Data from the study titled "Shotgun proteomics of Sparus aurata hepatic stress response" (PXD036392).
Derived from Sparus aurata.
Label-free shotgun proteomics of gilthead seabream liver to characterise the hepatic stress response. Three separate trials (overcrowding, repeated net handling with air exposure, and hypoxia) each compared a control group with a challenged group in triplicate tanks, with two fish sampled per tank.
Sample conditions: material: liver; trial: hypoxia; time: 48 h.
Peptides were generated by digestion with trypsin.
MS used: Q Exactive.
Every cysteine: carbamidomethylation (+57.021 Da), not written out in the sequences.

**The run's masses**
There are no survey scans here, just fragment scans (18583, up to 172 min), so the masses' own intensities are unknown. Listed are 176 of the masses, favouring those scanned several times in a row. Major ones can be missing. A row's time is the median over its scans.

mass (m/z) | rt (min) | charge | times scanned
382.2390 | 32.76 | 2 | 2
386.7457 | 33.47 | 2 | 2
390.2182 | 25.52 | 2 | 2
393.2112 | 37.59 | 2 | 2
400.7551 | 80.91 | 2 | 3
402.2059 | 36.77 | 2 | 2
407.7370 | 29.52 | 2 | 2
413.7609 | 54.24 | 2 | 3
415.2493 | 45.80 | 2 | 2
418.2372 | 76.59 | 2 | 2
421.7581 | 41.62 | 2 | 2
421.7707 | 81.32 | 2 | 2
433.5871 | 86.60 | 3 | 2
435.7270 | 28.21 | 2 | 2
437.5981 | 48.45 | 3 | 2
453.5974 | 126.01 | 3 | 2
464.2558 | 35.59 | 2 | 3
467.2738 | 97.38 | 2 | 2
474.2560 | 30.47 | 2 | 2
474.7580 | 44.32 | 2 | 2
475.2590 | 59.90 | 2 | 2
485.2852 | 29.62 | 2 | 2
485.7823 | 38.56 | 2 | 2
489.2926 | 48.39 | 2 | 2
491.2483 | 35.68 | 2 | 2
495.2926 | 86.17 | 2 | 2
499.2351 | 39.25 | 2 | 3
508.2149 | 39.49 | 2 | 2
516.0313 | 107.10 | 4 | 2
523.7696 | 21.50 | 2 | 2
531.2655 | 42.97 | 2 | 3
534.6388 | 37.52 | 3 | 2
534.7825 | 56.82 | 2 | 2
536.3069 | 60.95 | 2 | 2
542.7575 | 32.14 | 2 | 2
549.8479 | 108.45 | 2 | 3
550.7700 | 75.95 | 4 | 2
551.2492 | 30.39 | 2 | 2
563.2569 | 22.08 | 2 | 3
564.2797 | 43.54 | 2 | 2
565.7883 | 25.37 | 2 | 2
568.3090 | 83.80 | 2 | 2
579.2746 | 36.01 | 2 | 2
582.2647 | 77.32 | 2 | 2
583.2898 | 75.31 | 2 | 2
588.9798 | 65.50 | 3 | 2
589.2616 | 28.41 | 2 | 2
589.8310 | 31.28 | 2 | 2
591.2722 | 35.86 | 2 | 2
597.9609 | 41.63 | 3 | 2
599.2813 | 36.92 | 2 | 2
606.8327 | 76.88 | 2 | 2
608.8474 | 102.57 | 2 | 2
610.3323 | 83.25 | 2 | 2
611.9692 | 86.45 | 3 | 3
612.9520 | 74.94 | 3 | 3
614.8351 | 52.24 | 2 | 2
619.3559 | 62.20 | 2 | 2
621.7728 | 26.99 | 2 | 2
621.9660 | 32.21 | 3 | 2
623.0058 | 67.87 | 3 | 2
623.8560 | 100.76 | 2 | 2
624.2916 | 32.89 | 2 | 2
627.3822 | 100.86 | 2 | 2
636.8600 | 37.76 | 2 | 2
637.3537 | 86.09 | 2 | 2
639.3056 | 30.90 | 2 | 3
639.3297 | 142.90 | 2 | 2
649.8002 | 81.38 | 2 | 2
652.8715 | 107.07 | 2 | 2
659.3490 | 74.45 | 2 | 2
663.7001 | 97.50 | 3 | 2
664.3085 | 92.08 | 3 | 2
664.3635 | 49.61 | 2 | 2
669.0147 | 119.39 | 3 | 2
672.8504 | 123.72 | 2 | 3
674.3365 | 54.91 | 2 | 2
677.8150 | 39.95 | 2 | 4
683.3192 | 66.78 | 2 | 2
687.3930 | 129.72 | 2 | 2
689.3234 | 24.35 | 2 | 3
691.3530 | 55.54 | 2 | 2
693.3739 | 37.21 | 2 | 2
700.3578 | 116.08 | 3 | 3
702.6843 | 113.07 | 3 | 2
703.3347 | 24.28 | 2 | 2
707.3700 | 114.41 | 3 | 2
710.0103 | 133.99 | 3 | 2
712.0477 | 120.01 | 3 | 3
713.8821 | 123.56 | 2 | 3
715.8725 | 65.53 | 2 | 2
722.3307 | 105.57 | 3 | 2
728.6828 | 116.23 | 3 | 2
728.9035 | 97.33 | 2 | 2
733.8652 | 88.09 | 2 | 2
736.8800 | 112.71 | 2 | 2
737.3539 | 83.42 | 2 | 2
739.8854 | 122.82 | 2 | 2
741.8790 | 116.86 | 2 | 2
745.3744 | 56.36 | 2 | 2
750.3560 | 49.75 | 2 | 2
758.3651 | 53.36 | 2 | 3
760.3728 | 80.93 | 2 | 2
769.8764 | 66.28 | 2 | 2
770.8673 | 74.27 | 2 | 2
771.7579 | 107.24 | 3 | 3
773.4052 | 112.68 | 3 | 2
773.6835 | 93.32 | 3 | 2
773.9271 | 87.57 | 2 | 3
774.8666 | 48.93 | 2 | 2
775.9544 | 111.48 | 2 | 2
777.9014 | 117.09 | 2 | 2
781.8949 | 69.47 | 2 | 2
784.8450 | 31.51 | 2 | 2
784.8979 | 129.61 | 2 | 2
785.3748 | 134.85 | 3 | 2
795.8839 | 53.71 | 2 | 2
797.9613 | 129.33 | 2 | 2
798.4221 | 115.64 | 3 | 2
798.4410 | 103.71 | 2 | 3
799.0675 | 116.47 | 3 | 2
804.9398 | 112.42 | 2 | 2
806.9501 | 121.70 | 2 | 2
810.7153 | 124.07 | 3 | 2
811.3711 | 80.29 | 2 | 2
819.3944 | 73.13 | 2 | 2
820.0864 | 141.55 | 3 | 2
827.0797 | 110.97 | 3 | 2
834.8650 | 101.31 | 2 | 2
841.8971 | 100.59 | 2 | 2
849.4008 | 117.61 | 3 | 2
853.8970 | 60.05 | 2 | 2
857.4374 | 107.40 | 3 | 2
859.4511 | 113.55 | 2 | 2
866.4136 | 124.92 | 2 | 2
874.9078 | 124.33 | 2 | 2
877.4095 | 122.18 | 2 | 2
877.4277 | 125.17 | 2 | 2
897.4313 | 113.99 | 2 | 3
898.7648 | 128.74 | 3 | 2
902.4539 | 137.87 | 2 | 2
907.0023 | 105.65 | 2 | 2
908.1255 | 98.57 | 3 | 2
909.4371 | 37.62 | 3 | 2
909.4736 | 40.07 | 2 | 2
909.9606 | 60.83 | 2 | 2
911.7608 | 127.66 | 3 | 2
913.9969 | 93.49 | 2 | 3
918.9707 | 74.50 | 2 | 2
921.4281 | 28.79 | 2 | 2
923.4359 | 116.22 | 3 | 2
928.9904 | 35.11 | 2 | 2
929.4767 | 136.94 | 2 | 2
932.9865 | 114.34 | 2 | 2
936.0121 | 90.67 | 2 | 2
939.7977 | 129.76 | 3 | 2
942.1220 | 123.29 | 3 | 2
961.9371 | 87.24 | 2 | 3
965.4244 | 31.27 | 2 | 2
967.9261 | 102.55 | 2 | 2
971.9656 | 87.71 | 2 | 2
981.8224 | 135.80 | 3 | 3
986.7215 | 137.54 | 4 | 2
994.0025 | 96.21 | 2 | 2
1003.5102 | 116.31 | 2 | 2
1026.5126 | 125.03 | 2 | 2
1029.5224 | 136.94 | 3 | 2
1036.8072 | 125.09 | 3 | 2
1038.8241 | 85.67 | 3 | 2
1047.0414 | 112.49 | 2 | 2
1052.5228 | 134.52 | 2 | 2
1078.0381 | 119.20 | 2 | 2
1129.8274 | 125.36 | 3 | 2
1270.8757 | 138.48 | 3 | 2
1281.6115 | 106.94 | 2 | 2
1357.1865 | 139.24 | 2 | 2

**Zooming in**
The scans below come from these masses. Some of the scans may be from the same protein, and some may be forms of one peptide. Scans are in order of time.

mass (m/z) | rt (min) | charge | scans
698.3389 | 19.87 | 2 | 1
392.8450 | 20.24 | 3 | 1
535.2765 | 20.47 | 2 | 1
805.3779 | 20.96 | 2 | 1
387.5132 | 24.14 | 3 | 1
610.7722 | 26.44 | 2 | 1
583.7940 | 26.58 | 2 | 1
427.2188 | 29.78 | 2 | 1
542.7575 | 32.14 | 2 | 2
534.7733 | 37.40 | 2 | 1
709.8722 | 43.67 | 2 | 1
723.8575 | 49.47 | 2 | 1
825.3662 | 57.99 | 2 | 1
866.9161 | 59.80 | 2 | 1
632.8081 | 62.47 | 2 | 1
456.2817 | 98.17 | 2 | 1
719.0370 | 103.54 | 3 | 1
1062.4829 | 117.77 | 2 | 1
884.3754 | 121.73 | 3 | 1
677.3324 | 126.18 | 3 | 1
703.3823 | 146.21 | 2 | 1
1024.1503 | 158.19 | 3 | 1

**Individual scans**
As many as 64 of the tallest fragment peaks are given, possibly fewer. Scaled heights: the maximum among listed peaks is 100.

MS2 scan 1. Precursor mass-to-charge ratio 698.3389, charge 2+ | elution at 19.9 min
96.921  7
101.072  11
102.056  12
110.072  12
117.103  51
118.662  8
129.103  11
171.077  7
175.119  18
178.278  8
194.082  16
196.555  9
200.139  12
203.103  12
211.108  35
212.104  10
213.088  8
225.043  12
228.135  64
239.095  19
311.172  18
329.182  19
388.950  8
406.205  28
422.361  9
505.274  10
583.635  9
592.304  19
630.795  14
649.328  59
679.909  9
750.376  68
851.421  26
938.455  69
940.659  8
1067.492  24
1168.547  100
Rank 1: VQTESTTGSVGSSR [firm, 99%]
From: Protein pelota homolog (PELO, A0A671YL14)
Peaks accounted for:
96.921  7 [?]
101.072  11 [imm(Q)]
102.056  12 [imm(E)]
110.072  12 [?]
117.103  51 [?]
118.662  8 [?]
129.103  11 [?]
171.077  7 [?]
175.119  18 [y1]
178.278  8 [?]
194.082  16 [?]
196.555  9 [?]
200.139  12 [a2]
203.103  12 [internal TT]
211.108  35 [b2-NH3]
212.104  10 [?]
213.088  8 [?]
225.043  12 [?]
228.135  64 [b2]
239.095  19 [?]
311.172  18 [b3-H2O]
329.182  19 [b3]
388.950  8 [?]
406.205  28 [y4]
422.361  9 [?]
505.274  10 [y5]
583.635  9 [?]
592.304  19 [y6]
630.795  14 [?]
649.328  59 [y7]
679.909  9 [?]
750.376  68 [y8]
851.421  26 [y9]
938.455  69 [y10]
940.659  8 [?]
1067.492  24 [y11]
1168.547  100 [y12]

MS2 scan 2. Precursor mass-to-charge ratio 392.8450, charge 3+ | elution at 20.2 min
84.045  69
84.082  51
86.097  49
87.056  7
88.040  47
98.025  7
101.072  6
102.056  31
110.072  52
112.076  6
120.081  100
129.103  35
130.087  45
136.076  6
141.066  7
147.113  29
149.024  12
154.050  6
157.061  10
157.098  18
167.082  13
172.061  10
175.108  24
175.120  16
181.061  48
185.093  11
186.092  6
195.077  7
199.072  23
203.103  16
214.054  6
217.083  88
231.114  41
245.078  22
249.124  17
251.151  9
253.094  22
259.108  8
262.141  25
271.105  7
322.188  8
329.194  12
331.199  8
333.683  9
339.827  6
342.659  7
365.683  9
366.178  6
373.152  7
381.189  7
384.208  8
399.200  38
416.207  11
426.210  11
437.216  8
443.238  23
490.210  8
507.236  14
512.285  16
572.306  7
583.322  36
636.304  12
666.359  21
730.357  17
Rank 1: DETTM(+15.99)ALHDK [firm, 99%]
From: adenosine kinase (ADK, A0A671YU26)
Peaks accounted for:
84.045  69 [imm(E-H2O)]
84.082  51 [imm(K-NH3)]
86.097  49 [imm(L/I)]
87.056  7 [?]
88.040  47 [a1]
98.025  7 [?]
101.072  6 [?]
102.056  31 [imm(E)]
110.072  52 [imm(H)]
112.076  6 [?]
120.081  100 [?]
129.103  35 [y1-H2O]
130.087  45 [y1-NH3]
136.076  6 [?]
141.066  7 [?]
147.113  29 [y1]
149.024  12 [?]
154.050  6 [?]
157.061  10 [?]
157.098  18 [?]
167.082  13 [?]
172.061  10 [?]
175.108  24 [?]
175.120  16 [?]
181.061  48 [?]
185.093  11 [?]
186.092  6 [?]
195.077  7 [?]
199.072  23 [?]
203.103  16 [?]
214.054  6 [?]
217.083  88 [a2]
231.114  41 [?]
245.078  22 [b2]
249.124  17 [?]
251.151  9 [?]
253.094  22 [?]
259.108  8 [?]
262.141  25 [y2]
271.105  7 [?]
322.188  8 [internal ALH]
329.194  12 [?]
331.199  8 [?]
333.683  9 [y6-CH4SO(2+)]
339.827  6 [?]
342.659  7 [?]
365.683  9 [y6(2+)]
366.178  6 [internal LHD]
373.152  7 [?]
381.189  7 [y3-H2O]
384.208  8 [y7-CH4SO(2+)]
399.200  38 [y3]
416.207  11 [y7(2+)]
426.210  11 [?]
437.216  8 [internal ALHD]
443.238  23 [?]
490.210  8 [?]
507.236  14 [?]
512.285  16 [y4]
572.306  7 [?]
583.322  36 [y5]
636.304  12 [?]
666.359  21 [y6-CH4SO]
730.357  17 [y6]

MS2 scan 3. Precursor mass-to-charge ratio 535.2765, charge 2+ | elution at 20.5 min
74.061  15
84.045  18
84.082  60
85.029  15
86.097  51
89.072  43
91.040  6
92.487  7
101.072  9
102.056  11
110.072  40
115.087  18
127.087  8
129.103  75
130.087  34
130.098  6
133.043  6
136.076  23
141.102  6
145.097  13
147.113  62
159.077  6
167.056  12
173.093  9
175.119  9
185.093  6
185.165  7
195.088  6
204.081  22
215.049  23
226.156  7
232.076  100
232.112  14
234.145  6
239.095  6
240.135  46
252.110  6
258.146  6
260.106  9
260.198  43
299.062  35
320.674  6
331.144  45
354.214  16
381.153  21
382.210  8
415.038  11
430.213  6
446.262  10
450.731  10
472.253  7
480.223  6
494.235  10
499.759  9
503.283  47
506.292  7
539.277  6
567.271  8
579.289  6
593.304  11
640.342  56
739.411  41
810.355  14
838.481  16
Rank 1: ACVVHGGELK [firm, 99%]
From: Sodium/potassium-transporting ATPase subunit alpha (ATP1A1, A0A671YXN3)
Peaks accounted for:
74.061  15 [?]
84.045  18 [imm(E-H2O)]
84.082  60 [imm(K-NH3)]
85.029  15 [?]
86.097  51 [imm(L/I)]
89.072  43 [?]
91.040  6 [?]
92.487  7 [?]
101.072  9 [?]
102.056  11 [imm(E)]
110.072  40 [imm(H)]
115.087  18 [?]
127.087  8 [?]
129.103  75 [y1-H2O]
130.087  34 [y1-NH3]
130.098  6 [?]
133.043  6 [imm(C(cam))]
136.076  23 [?]
141.102  6 [?]
145.097  13 [?]
147.113  62 [y1]
159.077  6 [?]
167.056  12 [?]
173.093  9 [?]
175.119  9 [?]
185.093  6 [?]
185.165  7 [?]
195.088  6 [internal HG]
204.081  22 [a2]
215.049  23 [?]
226.156  7 [?]
232.076  100 [b2]
232.112  14 [internal CV-CO]
234.145  6 [?]
239.095  6 [?]
240.135  46 [?]
252.110  6 [internal HGG]
258.146  6 [?]
260.106  9 [internal CV]
260.198  43 [y2]
299.062  35 [?]
320.674  6 [y6(2+)]
331.144  45 [b3]
354.214  16 [?]
381.153  21 [internal HGGE]
382.210  8 [?]
415.038  11 [?]
430.213  6 [b4]
446.262  10 [y4]
450.731  10 [?]
472.253  7 [?]
480.223  6 [?]
494.235  10 [?]
499.759  9 [y9(2+)]
503.283  47 [y5]
506.292  7 [?]
539.277  6 [a5]
567.271  8 [b5]
579.289  6 [?]
593.304  11 [?]
640.342  56 [y6]
739.411  41 [y7]
810.355  14 [b8]
838.481  16 [y8]

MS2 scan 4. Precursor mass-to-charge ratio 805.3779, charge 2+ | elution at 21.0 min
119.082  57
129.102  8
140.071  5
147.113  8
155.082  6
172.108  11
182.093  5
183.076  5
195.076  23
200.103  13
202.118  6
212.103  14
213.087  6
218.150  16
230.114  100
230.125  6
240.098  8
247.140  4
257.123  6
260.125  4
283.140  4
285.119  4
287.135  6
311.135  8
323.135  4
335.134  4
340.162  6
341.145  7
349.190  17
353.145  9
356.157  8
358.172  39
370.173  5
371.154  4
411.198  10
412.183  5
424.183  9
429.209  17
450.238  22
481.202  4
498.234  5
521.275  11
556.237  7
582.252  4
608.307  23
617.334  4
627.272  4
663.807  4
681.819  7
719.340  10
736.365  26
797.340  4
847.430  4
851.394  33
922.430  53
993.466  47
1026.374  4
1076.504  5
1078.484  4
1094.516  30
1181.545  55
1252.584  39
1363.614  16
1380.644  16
Rank 1: TQQASTAADQSATMAK [firm, 99%]
From: Bridge-like lipid transfer protein family member 3B (BLTP3B, A0A671VSM0)
Peaks accounted for:
119.082  57 [?]
129.102  8 [y1-H2O]
140.071  5 [?]
147.113  8 [y1]
155.082  6 [?]
172.108  11 [internal QA-CO]
182.093  5 [?]
183.076  5 [?]
195.076  23 [?]
200.103  13 [internal QA]
202.118  6 [a2]
212.103  14 [b2-H2O]
213.087  6 [b2-NH3]
218.150  16 [y2]
230.114  100 [b2]
230.125  6 [?]
240.098  8 [?]
247.140  4 [?]
257.123  6 [internal QQ]
260.125  4 [internal AST]
283.140  4 [?]
285.119  4 [?]
287.135  6 [internal QAS]
311.135  8 [?]
323.135  4 [?]
335.134  4 [?]
340.162  6 [b3-H2O]
341.145  7 [b3-NH3]
349.190  17 [y3]
353.145  9 [?]
356.157  8 [?]
358.172  39 [b3]
370.173  5 [?]
371.154  4 [?]
411.198  10 [b4-H2O]
412.183  5 [b4-NH3]
424.183  9 [?]
429.209  17 [b4]
450.238  22 [y4]
481.202  4 [?]
498.234  5 [b5-H2O]
521.275  11 [y5]
556.237  7 [?]
582.252  4 [?]
608.307  23 [y6]
617.334  4 [?]
627.272  4 [?]
663.807  4 [?]
681.819  7 [y14-H2O(2+)]
719.340  10 [y7-NH3]
736.365  26 [y7]
797.340  4 [?]
847.430  4 [?]
851.394  33 [y8]
922.430  53 [y9]
993.466  47 [y10]
1026.374  4 [?]
1076.504  5 [y11-H2O]
1078.484  4 [?]
1094.516  30 [y11]
1181.545  55 [y12]
1252.584  39 [y13]
1363.614  16 [y14-NH3]
1380.644  16 [y14]

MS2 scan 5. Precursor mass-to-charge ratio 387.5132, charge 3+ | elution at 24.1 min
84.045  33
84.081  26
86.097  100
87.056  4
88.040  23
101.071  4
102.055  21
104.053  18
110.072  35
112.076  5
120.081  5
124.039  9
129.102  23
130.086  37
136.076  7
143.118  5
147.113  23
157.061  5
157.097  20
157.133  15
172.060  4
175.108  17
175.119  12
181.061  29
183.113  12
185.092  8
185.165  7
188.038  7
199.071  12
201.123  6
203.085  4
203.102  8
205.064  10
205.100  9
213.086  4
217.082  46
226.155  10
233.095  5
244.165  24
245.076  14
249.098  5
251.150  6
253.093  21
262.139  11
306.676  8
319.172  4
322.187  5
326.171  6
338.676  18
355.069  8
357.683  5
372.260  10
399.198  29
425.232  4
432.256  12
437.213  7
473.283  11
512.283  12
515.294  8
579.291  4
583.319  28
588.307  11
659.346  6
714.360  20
Relative to scan 2, the neutral mass is about 16.00 Da lighter. The peaks in common include that scan's b2, y1, y2, y3, y4 and y5. Shifted by that mass, divided by the ion's charge: that scan's y6 to 714.360, y6(2+) to 357.683.
Rank 1: DETTMALHDK [firm, 99%]
From: adenosine kinase (ADK, A0A671YU26)
Peaks accounted for:
84.045  33 [imm(E-H2O)]
84.081  26 [imm(K-NH3)]
86.097  100 [imm(L/I)]
87.056  4 [?]
88.040  23 [a1]
101.071  4 [?]
102.055  21 [imm(E)]
104.053  18 [imm(M)]
110.072  35 [imm(H)]
112.076  5 [?]
120.081  5 [?]
124.039  9 [?]
129.102  23 [y1-H2O]
130.086  37 [y1-NH3]
136.076  7 [?]
143.118  5 [?]
147.113  23 [y1]
157.061  5 [?]
157.097  20 [?]
157.133  15 [?]
172.060  4 [?]
175.108  17 [internal TT-CO]
175.119  12 [?]
181.061  29 [?]
183.113  12 [?]
185.092  8 [internal TT-H2O]
185.165  7 [?]
188.038  7 [?]
199.071  12 [?]
201.123  6 [?]
203.085  4 [internal MA]
203.102  8 [internal TT]
205.064  10 [?]
205.100  9 [internal TM-CO]
213.086  4 [?]
217.082  46 [a2]
226.155  10 [?]
233.095  5 [internal TM]
244.165  24 [?]
245.076  14 [b2]
249.098  5 [?]
251.150  6 [internal LH]
253.093  21 [internal HD]
262.139  11 [y2]
306.676  8 [?]
319.172  4 [?]
322.187  5 [internal ALH]
326.171  6 [?]
338.676  18 [?]
355.069  8 [?]
357.683  5 [y6(2+)]
372.260  10 [?]
399.198  29 [y3]
425.232  4 [?]
432.256  12 [?]
437.213  7 [internal ALHD]
473.283  11 [?]
512.283  12 [y4]
515.294  8 [?]
579.291  4 [?]
583.319  28 [y5]
588.307  11 [?]
659.346  6 [?]
714.360  20 [y6]

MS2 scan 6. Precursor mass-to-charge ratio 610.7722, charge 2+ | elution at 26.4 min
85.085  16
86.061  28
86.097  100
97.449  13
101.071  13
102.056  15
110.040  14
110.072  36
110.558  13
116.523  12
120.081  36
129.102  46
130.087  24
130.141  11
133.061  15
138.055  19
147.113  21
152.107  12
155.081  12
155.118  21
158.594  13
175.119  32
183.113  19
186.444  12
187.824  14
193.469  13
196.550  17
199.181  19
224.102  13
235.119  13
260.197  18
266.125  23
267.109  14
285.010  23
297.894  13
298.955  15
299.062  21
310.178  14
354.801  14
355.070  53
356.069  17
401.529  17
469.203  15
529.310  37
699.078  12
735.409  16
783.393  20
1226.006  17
Rank 1: unassigned

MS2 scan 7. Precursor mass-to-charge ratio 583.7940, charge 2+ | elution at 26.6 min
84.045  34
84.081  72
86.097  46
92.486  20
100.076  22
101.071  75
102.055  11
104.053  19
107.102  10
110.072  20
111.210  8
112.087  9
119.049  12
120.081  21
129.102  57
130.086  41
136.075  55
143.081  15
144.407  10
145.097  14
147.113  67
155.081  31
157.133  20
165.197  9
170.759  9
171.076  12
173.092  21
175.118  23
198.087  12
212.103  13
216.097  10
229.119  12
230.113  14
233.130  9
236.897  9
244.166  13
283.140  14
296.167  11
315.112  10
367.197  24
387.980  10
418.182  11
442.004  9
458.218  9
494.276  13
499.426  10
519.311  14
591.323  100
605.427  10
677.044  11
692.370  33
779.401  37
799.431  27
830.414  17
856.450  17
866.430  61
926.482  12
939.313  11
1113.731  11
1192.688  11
Rank 1: ATQSSTPTAFR [firm, 99%]
From: DNA-damage inducible protein 2 (DDI2, A0A671WG76)
Peaks accounted for:
84.045  34 [imm(Q-NH3)]
84.081  72 [?]
86.097  46 [?]
92.486  20 [?]
100.076  22 [?]
101.071  75 [imm(Q)]
102.055  11 [?]
104.053  19 [?]
107.102  10 [?]
110.072  20 [?]
111.210  8 [?]
112.087  9 [imm(R-NH3)]
119.049  12 [?]
120.081  21 [imm(F)]
129.102  57 [?]
130.086  41 [?]
136.075  55 [?]
143.081  15 [?]
144.407  10 [?]
145.097  14 [a2]
147.113  67 [?]
155.081  31 [b2-H2O]
157.133  20 [?]
165.197  9 [?]
170.759  9 [?]
171.076  12 [?]
173.092  21 [b2]
175.118  23 [y1]
198.087  12 [?]
212.103  13 [?]
216.097  10 [?]
229.119  12 [?]
230.113  14 [?]
233.130  9 [?]
236.897  9 [?]
244.166  13 [?]
283.140  14 [b3-H2O]
296.167  11 [y5(2+)]
315.112  10 [?]
367.197  24 [?]
387.980  10 [?]
418.182  11 [?]
442.004  9 [?]
458.218  9 [?]
494.276  13 [y4]
499.426  10 [?]
519.311  14 [?]
591.323  100 [y5]
605.427  10 [?]
677.044  11 [?]
692.370  33 [y6]
779.401  37 [y7]
799.431  27 [?]
830.414  17 [?]
856.450  17 [?]
866.430  61 [y8]
926.482  12 [?]
939.313  11 [?]
1113.731  11 [?]
1192.688  11 [?]

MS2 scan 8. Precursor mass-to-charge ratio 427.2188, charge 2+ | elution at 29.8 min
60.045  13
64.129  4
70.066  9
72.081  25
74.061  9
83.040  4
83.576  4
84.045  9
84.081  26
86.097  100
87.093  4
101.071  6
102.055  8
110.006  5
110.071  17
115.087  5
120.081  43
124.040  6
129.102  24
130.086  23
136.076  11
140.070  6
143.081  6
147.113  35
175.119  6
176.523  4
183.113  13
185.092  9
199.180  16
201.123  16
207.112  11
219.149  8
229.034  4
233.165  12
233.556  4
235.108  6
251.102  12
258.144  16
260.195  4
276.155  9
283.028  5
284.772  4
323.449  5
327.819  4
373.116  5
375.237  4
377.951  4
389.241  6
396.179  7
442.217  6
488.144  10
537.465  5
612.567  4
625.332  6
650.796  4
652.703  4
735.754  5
Rank 1: unassigned

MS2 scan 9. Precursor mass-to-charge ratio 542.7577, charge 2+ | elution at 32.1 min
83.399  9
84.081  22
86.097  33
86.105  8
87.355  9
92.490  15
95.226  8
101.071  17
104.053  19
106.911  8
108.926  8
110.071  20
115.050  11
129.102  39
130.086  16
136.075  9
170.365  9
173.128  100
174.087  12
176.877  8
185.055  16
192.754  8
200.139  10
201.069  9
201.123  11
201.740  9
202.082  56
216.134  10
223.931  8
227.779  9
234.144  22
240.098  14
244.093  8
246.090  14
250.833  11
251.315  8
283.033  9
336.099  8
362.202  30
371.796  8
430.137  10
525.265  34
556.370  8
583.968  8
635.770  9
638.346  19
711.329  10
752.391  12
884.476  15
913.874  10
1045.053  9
Rank 1: SNMNIYGASK [firm, 99%]
From: Microsomal triglyceride transfer protein (MTTP, A0A671WSY9)
Peaks accounted for:
83.399  9 [?]
84.081  22 [imm(K-NH3)]
86.097  33 [imm(L/I)]
86.105  8 [?]
87.355  9 [?]
92.490  15 [?]
95.226  8 [?]
101.071  17 [?]
104.053  19 [imm(M)]
106.911  8 [?]
108.926  8 [?]
110.071  20 [?]
115.050  11 [?]
129.102  39 [y1-H2O]
130.086  16 [y1-NH3]
136.075  9 [imm(Y)]
170.365  9 [?]
173.128  100 [?]
174.087  12 [a2]
176.877  8 [?]
185.055  16 [b2-NH3]
192.754  8 [?]
200.139  10 [?]
201.069  9 [?]
201.123  11 [?]
201.740  9 [?]
202.082  56 [b2]
216.134  10 [y2-H2O]
223.931  8 [?]
227.779  9 [?]
234.144  22 [y2]
240.098  14 [?]
244.093  8 [?]
246.090  14 [?]
250.833  11 [?]
251.315  8 [?]
283.033  9 [?]
336.099  8 [?]
362.202  30 [y4]
371.796  8 [?]
430.137  10 [b4-NH3]
525.265  34 [y5]
556.370  8 [?]
583.968  8 [?]
635.770  9 [?]
638.346  19 [y6]
711.329  10 [?]
752.391  12 [y7]
884.476  15 [?]
913.874  10 [?]
1045.053  9 [?]

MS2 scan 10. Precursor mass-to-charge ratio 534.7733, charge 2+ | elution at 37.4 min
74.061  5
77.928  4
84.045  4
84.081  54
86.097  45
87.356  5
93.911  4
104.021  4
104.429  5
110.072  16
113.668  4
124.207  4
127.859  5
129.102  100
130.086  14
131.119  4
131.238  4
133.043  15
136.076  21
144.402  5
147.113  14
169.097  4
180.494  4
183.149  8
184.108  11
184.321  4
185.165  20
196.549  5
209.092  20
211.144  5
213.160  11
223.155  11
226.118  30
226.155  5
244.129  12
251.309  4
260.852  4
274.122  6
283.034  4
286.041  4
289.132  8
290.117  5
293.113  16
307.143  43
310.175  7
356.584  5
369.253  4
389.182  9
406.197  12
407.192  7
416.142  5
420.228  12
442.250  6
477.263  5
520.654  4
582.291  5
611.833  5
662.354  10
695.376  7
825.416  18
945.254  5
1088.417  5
Rank 1: DKYELLCK [firm, 99%]
From: Serotransferrin (Tf, F2YLA1)
Peaks accounted for:
74.061  5 [?]
77.928  4 [?]
84.045  4 [imm(E-H2O)]
84.081  54 [imm(K-NH3)]
86.097  45 [imm(L/I)]
87.356  5 [?]
93.911  4 [?]
104.021  4 [?]
104.429  5 [?]
110.072  16 [?]
113.668  4 [?]
124.207  4 [?]
127.859  5 [?]
129.102  100 [y1-H2O]
130.086  14 [y1-NH3]
131.119  4 [?]
131.238  4 [?]
133.043  15 [imm(C(cam))]
136.076  21 [imm(Y)]
144.402  5 [?]
147.113  14 [y1]
169.097  4 [?]
180.494  4 [?]
183.149  8 [?]
184.108  11 [?]
184.321  4 [?]
185.165  20 [?]
196.549  5 [?]
209.092  20 [?]
211.144  5 [?]
213.160  11 [?]
223.155  11 [?]
226.118  30 [b2-H2O]
226.155  5 [?]
244.129  12 [b2]
251.309  4 [?]
260.852  4 [?]
274.122  6 [?]
283.034  4 [?]
286.041  4 [?]
289.132  8 [y2-H2O]
290.117  5 [y2-NH3]
293.113  16 [?]
307.143  43 [y2]
310.175  7 [?]
356.584  5 [?]
369.253  4 [?]
389.182  9 [b3-H2O]
406.197  12 [internal YEL]
407.192  7 [b3]
416.142  5 [?]
420.228  12 [y3]
442.250  6 [?]
477.263  5 [y7(2+)]
520.654  4 [?]
582.291  5 [?]
611.833  5 [?]
662.354  10 [y5]
695.376  7 [?]
825.416  18 [y6]
945.254  5 [?]
1088.417  5 [?]

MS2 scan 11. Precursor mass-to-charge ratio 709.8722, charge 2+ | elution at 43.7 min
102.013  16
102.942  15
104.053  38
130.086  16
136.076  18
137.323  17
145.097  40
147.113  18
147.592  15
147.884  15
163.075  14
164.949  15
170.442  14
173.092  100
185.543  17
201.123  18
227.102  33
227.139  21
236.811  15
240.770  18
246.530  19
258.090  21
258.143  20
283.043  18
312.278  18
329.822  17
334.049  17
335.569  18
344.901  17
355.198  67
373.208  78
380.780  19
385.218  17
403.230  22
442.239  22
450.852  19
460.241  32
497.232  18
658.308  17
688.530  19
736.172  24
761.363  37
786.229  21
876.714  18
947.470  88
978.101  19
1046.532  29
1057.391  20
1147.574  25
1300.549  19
Rank 1: TAVTVSVTEASPEK [firm, 99%]
From: 2',3'-cyclic-nucleotide 3'-phosphodiesterase (cnp, A0A671XM69)
Peaks accounted for:
102.013  16 [?]
102.942  15 [?]
104.053  38 [?]
130.086  16 [y1-NH3]
136.076  18 [?]
137.323  17 [?]
145.097  40 [a2]
147.113  18 [y1]
147.592  15 [?]
147.884  15 [?]
163.075  14 [?]
164.949  15 [?]
170.442  14 [?]
173.092  100 [b2]
185.543  17 [?]
201.123  18 [internal VT]
227.102  33 [internal PE]
227.139  21 [?]
236.811  15 [?]
240.770  18 [?]
246.530  19 [?]
258.090  21 [?]
258.143  20 [y2-H2O]
283.043  18 [?]
312.278  18 [?]
329.822  17 [?]
334.049  17 [?]
335.569  18 [?]
344.901  17 [?]
355.198  67 [b4-H2O]
373.208  78 [b4]
380.780  19 [?]
385.218  17 [?]
403.230  22 [?]
442.239  22 [?]
450.852  19 [?]
460.241  32 [y4]
497.232  18 [?]
658.308  17 [?]
688.530  19 [?]
736.172  24 [?]
761.363  37 [y7]
786.229  21 [?]
876.714  18 [?]
947.470  88 [y9]
978.101  19 [?]
1046.532  29 [b11]
1057.391  20 [?]
1147.574  25 [y11]
1300.549  19 [?]

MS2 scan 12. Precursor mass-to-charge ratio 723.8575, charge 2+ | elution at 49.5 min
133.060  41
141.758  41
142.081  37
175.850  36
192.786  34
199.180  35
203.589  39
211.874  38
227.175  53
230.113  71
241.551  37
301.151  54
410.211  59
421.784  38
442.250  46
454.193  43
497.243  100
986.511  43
Rank 1: TQASDPLSDQLGSK [tentative, 60%]; alternatively none of these [tentative, 40%]
From: Bridge-like lipid transfer protein family member 3B (BLTP3B, A0A671VSM0), if the peptide is right
Peaks accounted for:
133.060  41 [?]
141.758  41 [?]
142.081  37 [?]
175.850  36 [?]
192.786  34 [?]
199.180  35 [?]
203.589  39 [?]
211.874  38 [?]
227.175  53 [?]
230.113  71 [b2]
241.551  37 [?]
301.151  54 [b3]
410.211  59 [?]
421.784  38 [?]
442.250  46 [?]
454.193  43 [?]
497.243  100 [?]
986.511  43 [?]

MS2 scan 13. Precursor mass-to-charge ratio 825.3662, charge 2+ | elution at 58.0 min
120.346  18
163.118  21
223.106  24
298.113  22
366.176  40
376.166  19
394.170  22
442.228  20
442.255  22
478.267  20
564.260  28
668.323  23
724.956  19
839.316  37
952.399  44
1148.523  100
Rank 1: GGNCLPVICDSTNDK [good, 90%]
From: Dehydrogenase/reductase (SDR family) member 1 (DHRS1, A0A671XF69)
Peaks accounted for:
120.346  18 [?]
163.118  21 [?]
223.106  24 [?]
298.113  22 [?]
366.176  40 [?]
376.166  19 [?]
394.170  22 [?]
442.228  20 [?]
442.255  22 [?]
478.267  20 [?]
564.260  28 [y5]
668.323  23 [?]
724.956  19 [?]
839.316  37 [y7]
952.399  44 [y8]
1148.523  100 [y10]

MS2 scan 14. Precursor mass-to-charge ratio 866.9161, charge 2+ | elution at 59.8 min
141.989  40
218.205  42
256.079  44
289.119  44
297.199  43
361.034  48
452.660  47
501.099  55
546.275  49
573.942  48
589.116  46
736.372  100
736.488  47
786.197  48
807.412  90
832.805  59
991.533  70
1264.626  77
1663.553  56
Rank 1: GPAGGESGEALAGTGGAFAR [tentative, 60%]; alternatively none of these [tentative, 40%]
From: WAS protein family homolog 1 (WASH6P, A0A671VWF9), if the peptide is right
Peaks accounted for:
141.989  40 [?]
218.205  42 [?]
256.079  44 [?]
289.119  44 [?]
297.199  43 [?]
361.034  48 [?]
452.660  47 [?]
501.099  55 [?]
546.275  49 [?]
573.942  48 [?]
589.116  46 [?]
736.372  100 [y8]
736.488  47 [?]
786.197  48 [?]
807.412  90 [y9]
832.805  59 [?]
991.533  70 [y11]
1264.626  77 [y14]
1663.553  56 [?]

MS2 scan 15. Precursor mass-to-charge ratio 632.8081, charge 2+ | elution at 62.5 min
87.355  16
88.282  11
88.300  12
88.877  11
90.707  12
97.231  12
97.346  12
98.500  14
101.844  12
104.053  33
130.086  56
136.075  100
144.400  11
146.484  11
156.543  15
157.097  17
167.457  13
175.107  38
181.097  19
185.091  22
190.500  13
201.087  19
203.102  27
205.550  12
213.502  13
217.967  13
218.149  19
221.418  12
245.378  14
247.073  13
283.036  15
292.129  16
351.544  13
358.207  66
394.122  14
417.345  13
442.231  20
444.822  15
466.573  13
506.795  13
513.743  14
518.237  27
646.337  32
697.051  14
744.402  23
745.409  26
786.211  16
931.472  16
Rank 1: TTMDAVAEEVAK [good, 90%]
From: 2',3'-cyclic-nucleotide 3'-phosphodiesterase (cnp, A0A671XM69)
Peaks accounted for:
87.355  16 [?]
88.282  11 [?]
88.300  12 [?]
88.877  11 [?]
90.707  12 [?]
97.231  12 [?]
97.346  12 [?]
98.500  14 [?]
101.844  12 [?]
104.053  33 [imm(M)]
130.086  56 [y1-NH3]
136.075  100 [?]
144.400  11 [?]
146.484  11 [?]
156.543  15 [?]
157.097  17 [?]
167.457  13 [?]
175.107  38 [a2]
181.097  19 [?]
185.091  22 [b2-H2O]
190.500  13 [?]
201.087  19 [?]
203.102  27 [b2]
205.550  12 [?]
213.502  13 [?]
217.967  13 [?]
218.149  19 [y2]
221.418  12 [?]
245.378  14 [?]
247.073  13 [?]
283.036  15 [?]
292.129  16 [?]
351.544  13 [?]
358.207  66 [?]
394.122  14 [?]
417.345  13 [?]
442.231  20 [?]
444.822  15 [?]
466.573  13 [?]
506.795  13 [?]
513.743  14 [?]
518.237  27 [?]
646.337  32 [y6]
697.051  14 [?]
744.402  23 [?]
745.409  26 [y7]
786.211  16 [?]
931.472  16 [y9]
Likely interfering peptide: DDYQLICPNK (2+), giving 358.207 [y3], 394.122 [b3], 518.237 [y4], 744.402 [y6]

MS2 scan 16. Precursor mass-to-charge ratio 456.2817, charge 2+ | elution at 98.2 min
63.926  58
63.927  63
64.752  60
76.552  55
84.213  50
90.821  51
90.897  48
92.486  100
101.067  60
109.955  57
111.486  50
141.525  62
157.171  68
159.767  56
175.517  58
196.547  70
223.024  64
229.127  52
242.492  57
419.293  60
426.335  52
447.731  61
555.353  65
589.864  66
Rank 1: ALTAPPLTK [tentative, 60%]; alternatively none of these [tentative, 40%]
From: Bloodthirsty-related gene family, member 30 (LOC115575804, A0A671W3B4), if the peptide is right
Peaks accounted for:
63.926  58 [?]
63.927  63 [?]
64.752  60 [?]
76.552  55 [?]
84.213  50 [?]
90.821  51 [?]
90.897  48 [?]
92.486  100 [?]
101.067  60 [?]
109.955  57 [?]
111.486  50 [?]
141.525  62 [?]
157.171  68 [?]
159.767  56 [?]
175.517  58 [?]
196.547  70 [?]
223.024  64 [?]
229.127  52 [?]
242.492  57 [?]
419.293  60 [?]
426.335  52 [?]
447.731  61 [?]
555.353  65 [y5]
589.864  66 [?]

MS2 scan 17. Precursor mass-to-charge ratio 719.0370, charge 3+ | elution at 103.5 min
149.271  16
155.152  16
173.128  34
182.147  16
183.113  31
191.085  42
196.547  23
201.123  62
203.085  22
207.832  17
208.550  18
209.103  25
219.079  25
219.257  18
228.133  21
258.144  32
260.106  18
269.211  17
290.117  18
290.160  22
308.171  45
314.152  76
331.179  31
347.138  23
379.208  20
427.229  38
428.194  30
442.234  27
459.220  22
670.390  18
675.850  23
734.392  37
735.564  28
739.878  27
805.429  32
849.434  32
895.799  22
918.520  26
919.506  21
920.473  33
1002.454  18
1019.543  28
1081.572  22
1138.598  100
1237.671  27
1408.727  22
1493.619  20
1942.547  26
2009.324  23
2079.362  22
Rank 1: ISMAGVTSGNVGYLAHGIHAVT [good, 90%]
From: Aspartate aminotransferase (GOT2, A0A671UCE4)
Peaks accounted for:
149.271  16 [?]
155.152  16 [?]
173.128  34 [a2]
182.147  16 [?]
183.113  31 [b2-H2O]
191.085  42 [?]
196.547  23 [?]
201.123  62 [b2]
203.085  22 [?]
207.832  17 [?]
208.550  18 [?]
209.103  25 [?]
219.079  25 [?]
219.257  18 [?]
228.133  21 [internal AGV]
258.144  32 [internal GVT]
260.106  18 [internal MAG]
269.211  17 [?]
290.117  18 [internal SMA]
290.160  22 [?]
308.171  45 [internal HGI]
314.152  76 [b3-H2O]
331.179  31 [?]
347.138  23 [internal SMAG]
379.208  20 [internal LAHG]
427.229  38 [y4]
428.194  30 [?]
442.234  27 [?]
459.220  22 [?]
670.390  18 [?]
675.850  23 [?]
734.392  37 [y7]
735.564  28 [?]
739.878  27 [y15-NH3(2+)]
805.429  32 [y8]
849.434  32 [?]
895.799  22 [?]
918.520  26 [y9]
919.506  21 [?]
920.473  33 [?]
1002.454  18 [?]
1019.543  28 [?]
1081.572  22 [y10]
1138.598  100 [y11]
1237.671  27 [y12]
1408.727  22 [y14]
1493.619  20 [?]
1942.547  26 [?]
2009.324  23 [?]
2079.362  22 [?]

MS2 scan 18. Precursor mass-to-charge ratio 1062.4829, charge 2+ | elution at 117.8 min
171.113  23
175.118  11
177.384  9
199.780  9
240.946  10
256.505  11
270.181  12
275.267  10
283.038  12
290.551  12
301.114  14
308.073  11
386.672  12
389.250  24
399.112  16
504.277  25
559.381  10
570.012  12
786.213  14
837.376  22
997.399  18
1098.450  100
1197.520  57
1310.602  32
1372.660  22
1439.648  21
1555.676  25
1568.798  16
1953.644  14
Rank 1: AVVNDADELVTCSMDDTLR [firm, 99%]
From: WD repeat domain 1 (WDR1, A0A671UEA4)
Peaks accounted for:
171.113  23 [b2]
175.118  11 [y1]
177.384  9 [?]
199.780  9 [?]
240.946  10 [?]
256.505  11 [?]
270.181  12 [b3]
275.267  10 [?]
283.038  12 [?]
290.551  12 [?]
301.114  14 [internal NDA]
308.073  11 [?]
386.672  12 [?]
389.250  24 [y3]
399.112  16 [?]
504.277  25 [y4]
559.381  10 [?]
570.012  12 [?]
786.213  14 [?]
837.376  22 [y7]
997.399  18 [y8]
1098.450  100 [y9]
1197.520  57 [y10]
1310.602  32 [y11]
1372.660  22 [?]
1439.648  21 [y12]
1555.676  25 [?]
1568.798  16 [?]
1953.644  14 [?]

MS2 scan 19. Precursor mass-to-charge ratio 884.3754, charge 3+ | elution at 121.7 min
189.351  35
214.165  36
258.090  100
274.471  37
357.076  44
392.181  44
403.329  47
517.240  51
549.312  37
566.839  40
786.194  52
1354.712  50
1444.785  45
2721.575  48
Rank 1: IYDYYQTSDQAETEYTYPCVAA [tentative, 60%]; alternatively none of these [tentative, 40%]
From: a variant or close relative of Alpha-2-macroglobulin bait region domain-containing protein (LOC115568978, A0A671UBV1), if the peptide is right
Peaks accounted for:
189.351  35 [?]
214.165  36 [?]
258.090  100 [?]
274.471  37 [?]
357.076  44 [?]
392.181  44 [b3]
403.329  47 [?]
517.240  51 [y5]
549.312  37 [?]
566.839  40 [?]
786.194  52 [?]
1354.712  50 [?]
1444.785  45 [?]
2721.575  48 [?]

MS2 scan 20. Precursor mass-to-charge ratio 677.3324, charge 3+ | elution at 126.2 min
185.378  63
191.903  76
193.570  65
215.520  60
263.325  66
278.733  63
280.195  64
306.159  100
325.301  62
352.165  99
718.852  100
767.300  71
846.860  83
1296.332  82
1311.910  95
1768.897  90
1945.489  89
Rank 1: GFFIEPTVFSNVRDDMR [tentative, 60%]; alternatively none of these [tentative, 40%]
From: Aldehyde dehydrogenase 1 family, member A2 (ALDH1A2, A0A671YRC6), if the peptide is right
Peaks accounted for:
185.378  63 [?]
191.903  76 [?]
193.570  65 [?]
215.520  60 [?]
263.325  66 [?]
278.733  63 [?]
280.195  64 [?]
306.159  100 [y2]
325.301  62 [?]
352.165  99 [b3]
718.852  100 [y12(2+)]
767.300  71 [?]
846.860  83 [?]
1296.332  82 [?]
1311.910  95 [?]
1768.897  90 [?]
1945.489  89 [?]

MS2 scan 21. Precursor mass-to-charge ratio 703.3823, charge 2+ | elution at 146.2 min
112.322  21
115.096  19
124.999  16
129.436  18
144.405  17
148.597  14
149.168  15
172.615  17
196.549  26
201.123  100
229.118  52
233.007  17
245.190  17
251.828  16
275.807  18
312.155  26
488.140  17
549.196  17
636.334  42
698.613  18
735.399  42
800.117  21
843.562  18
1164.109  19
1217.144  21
Rank 1: DIIDTLVFDNLK [good, 90%]
From: Vitellogenin domain-containing protein (apobb.1, A0A671W882)
Peaks accounted for:
112.322  21 [?]
115.096  19 [?]
124.999  16 [?]
129.436  18 [?]
144.405  17 [?]
148.597  14 [?]
149.168  15 [?]
172.615  17 [?]
196.549  26 [?]
201.123  100 [a2]
229.118  52 [b2]
233.007  17 [?]
245.190  17 [?]
251.828  16 [?]
275.807  18 [?]
312.155  26 [?]
488.140  17 [?]
549.196  17 [?]
636.334  42 [y5]
698.613  18 [?]
735.399  42 [y6]
800.117  21 [?]
843.562  18 [?]
1164.109  19 [?]
1217.144  21 [?]

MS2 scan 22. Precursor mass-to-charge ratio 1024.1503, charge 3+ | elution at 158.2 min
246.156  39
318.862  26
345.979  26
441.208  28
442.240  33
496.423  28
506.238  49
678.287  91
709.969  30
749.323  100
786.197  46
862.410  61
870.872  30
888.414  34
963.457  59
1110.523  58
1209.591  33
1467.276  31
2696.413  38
Rank 1: ESMSDLSNTYTTALLAYVFTLAGDMEAR [good, 90%]
From: Alpha-2-macroglobulin bait region domain-containing protein (LOC115568978, A0A671UBV1)
Peaks accounted for:
246.156  39 [y2]
318.862  26 [?]
345.979  26 [?]
441.208  28 [?]
442.240  33 [?]
496.423  28 [?]
506.238  49 [y4]
678.287  91 [y6]
709.969  30 [?]
749.323  100 [y7]
786.197  46 [?]
862.410  61 [y8]
870.872  30 [?]
888.414  34 [?]
963.457  59 [y9]
1110.523  58 [y10]
1209.591  33 [y11]
1467.276  31 [?]
2696.413  38 [?]

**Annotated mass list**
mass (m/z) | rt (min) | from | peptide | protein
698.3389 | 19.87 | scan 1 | VQTESTTGSVGSSR | PELO
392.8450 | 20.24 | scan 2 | DETTM(+15.99)ALHDK | ADK
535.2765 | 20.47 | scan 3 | ACVVHGGELK | ATP1A1
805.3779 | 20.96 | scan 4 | TQQASTAADQSATMAK | BLTP3B
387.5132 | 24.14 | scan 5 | DETTMALHDK | ADK
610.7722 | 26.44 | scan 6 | no label | -
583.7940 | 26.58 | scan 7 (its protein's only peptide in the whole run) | ATQSSTPTAFR | DDI2 (rests on one peptide)
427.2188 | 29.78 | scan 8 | no label | -
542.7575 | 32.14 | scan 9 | SNMNIYGASK | MTTP
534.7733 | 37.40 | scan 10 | DKYELLCK | Serotransferrin (F2YLA1)
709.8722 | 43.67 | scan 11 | TAVTVSVTEASPEK | cnp
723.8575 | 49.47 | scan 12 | TQASDPLSDQLGSK (uncertain) | BLTP3B, if the peptide is right
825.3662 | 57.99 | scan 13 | GGNCLPVICDSTNDK | DHRS1
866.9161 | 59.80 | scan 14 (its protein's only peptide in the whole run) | GPAGGESGEALAGTGGAFAR (uncertain) | WASH6P, if the peptide is right (rests on one peptide)
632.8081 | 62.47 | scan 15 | TTMDAVAEEVAK | cnp
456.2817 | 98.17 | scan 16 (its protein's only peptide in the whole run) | ALTAPPLTK (uncertain) | Bloodthirsty-related gene family, member 30 (A0A671W3B4), if the peptide is right (rests on one peptide)
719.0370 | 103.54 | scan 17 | ISMAGVTSGNVGYLAHGIHAVT | GOT2
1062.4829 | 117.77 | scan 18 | AVVNDADELVTCSMDDTLR | WDR1
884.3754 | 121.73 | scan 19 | IYDYYQTSDQAETEYTYPCVAA (uncertain) | a variant or close relative of Alpha-2-macroglobulin bait region domain-containing protein (A0A671UBV1), if the peptide is right
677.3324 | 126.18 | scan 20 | GFFIEPTVFSNVRDDMR (uncertain) | ALDH1A2, if the peptide is right
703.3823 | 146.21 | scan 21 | DIIDTLVFDNLK | apobb.1
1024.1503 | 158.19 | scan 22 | ESMSDLSNTYTTALLAYVFTLAGDMEAR | Alpha-2-macroglobulin bait region domain-containing protein (A0A671UBV1)

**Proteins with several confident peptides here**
- Scans 11 and 15: 2 peptides of 2',3'-cyclic-nucleotide 3'-phosphodiesterase (cnp, A0A671XM69). These scans cover residues 202-213 and 236-249 of its 734 residues.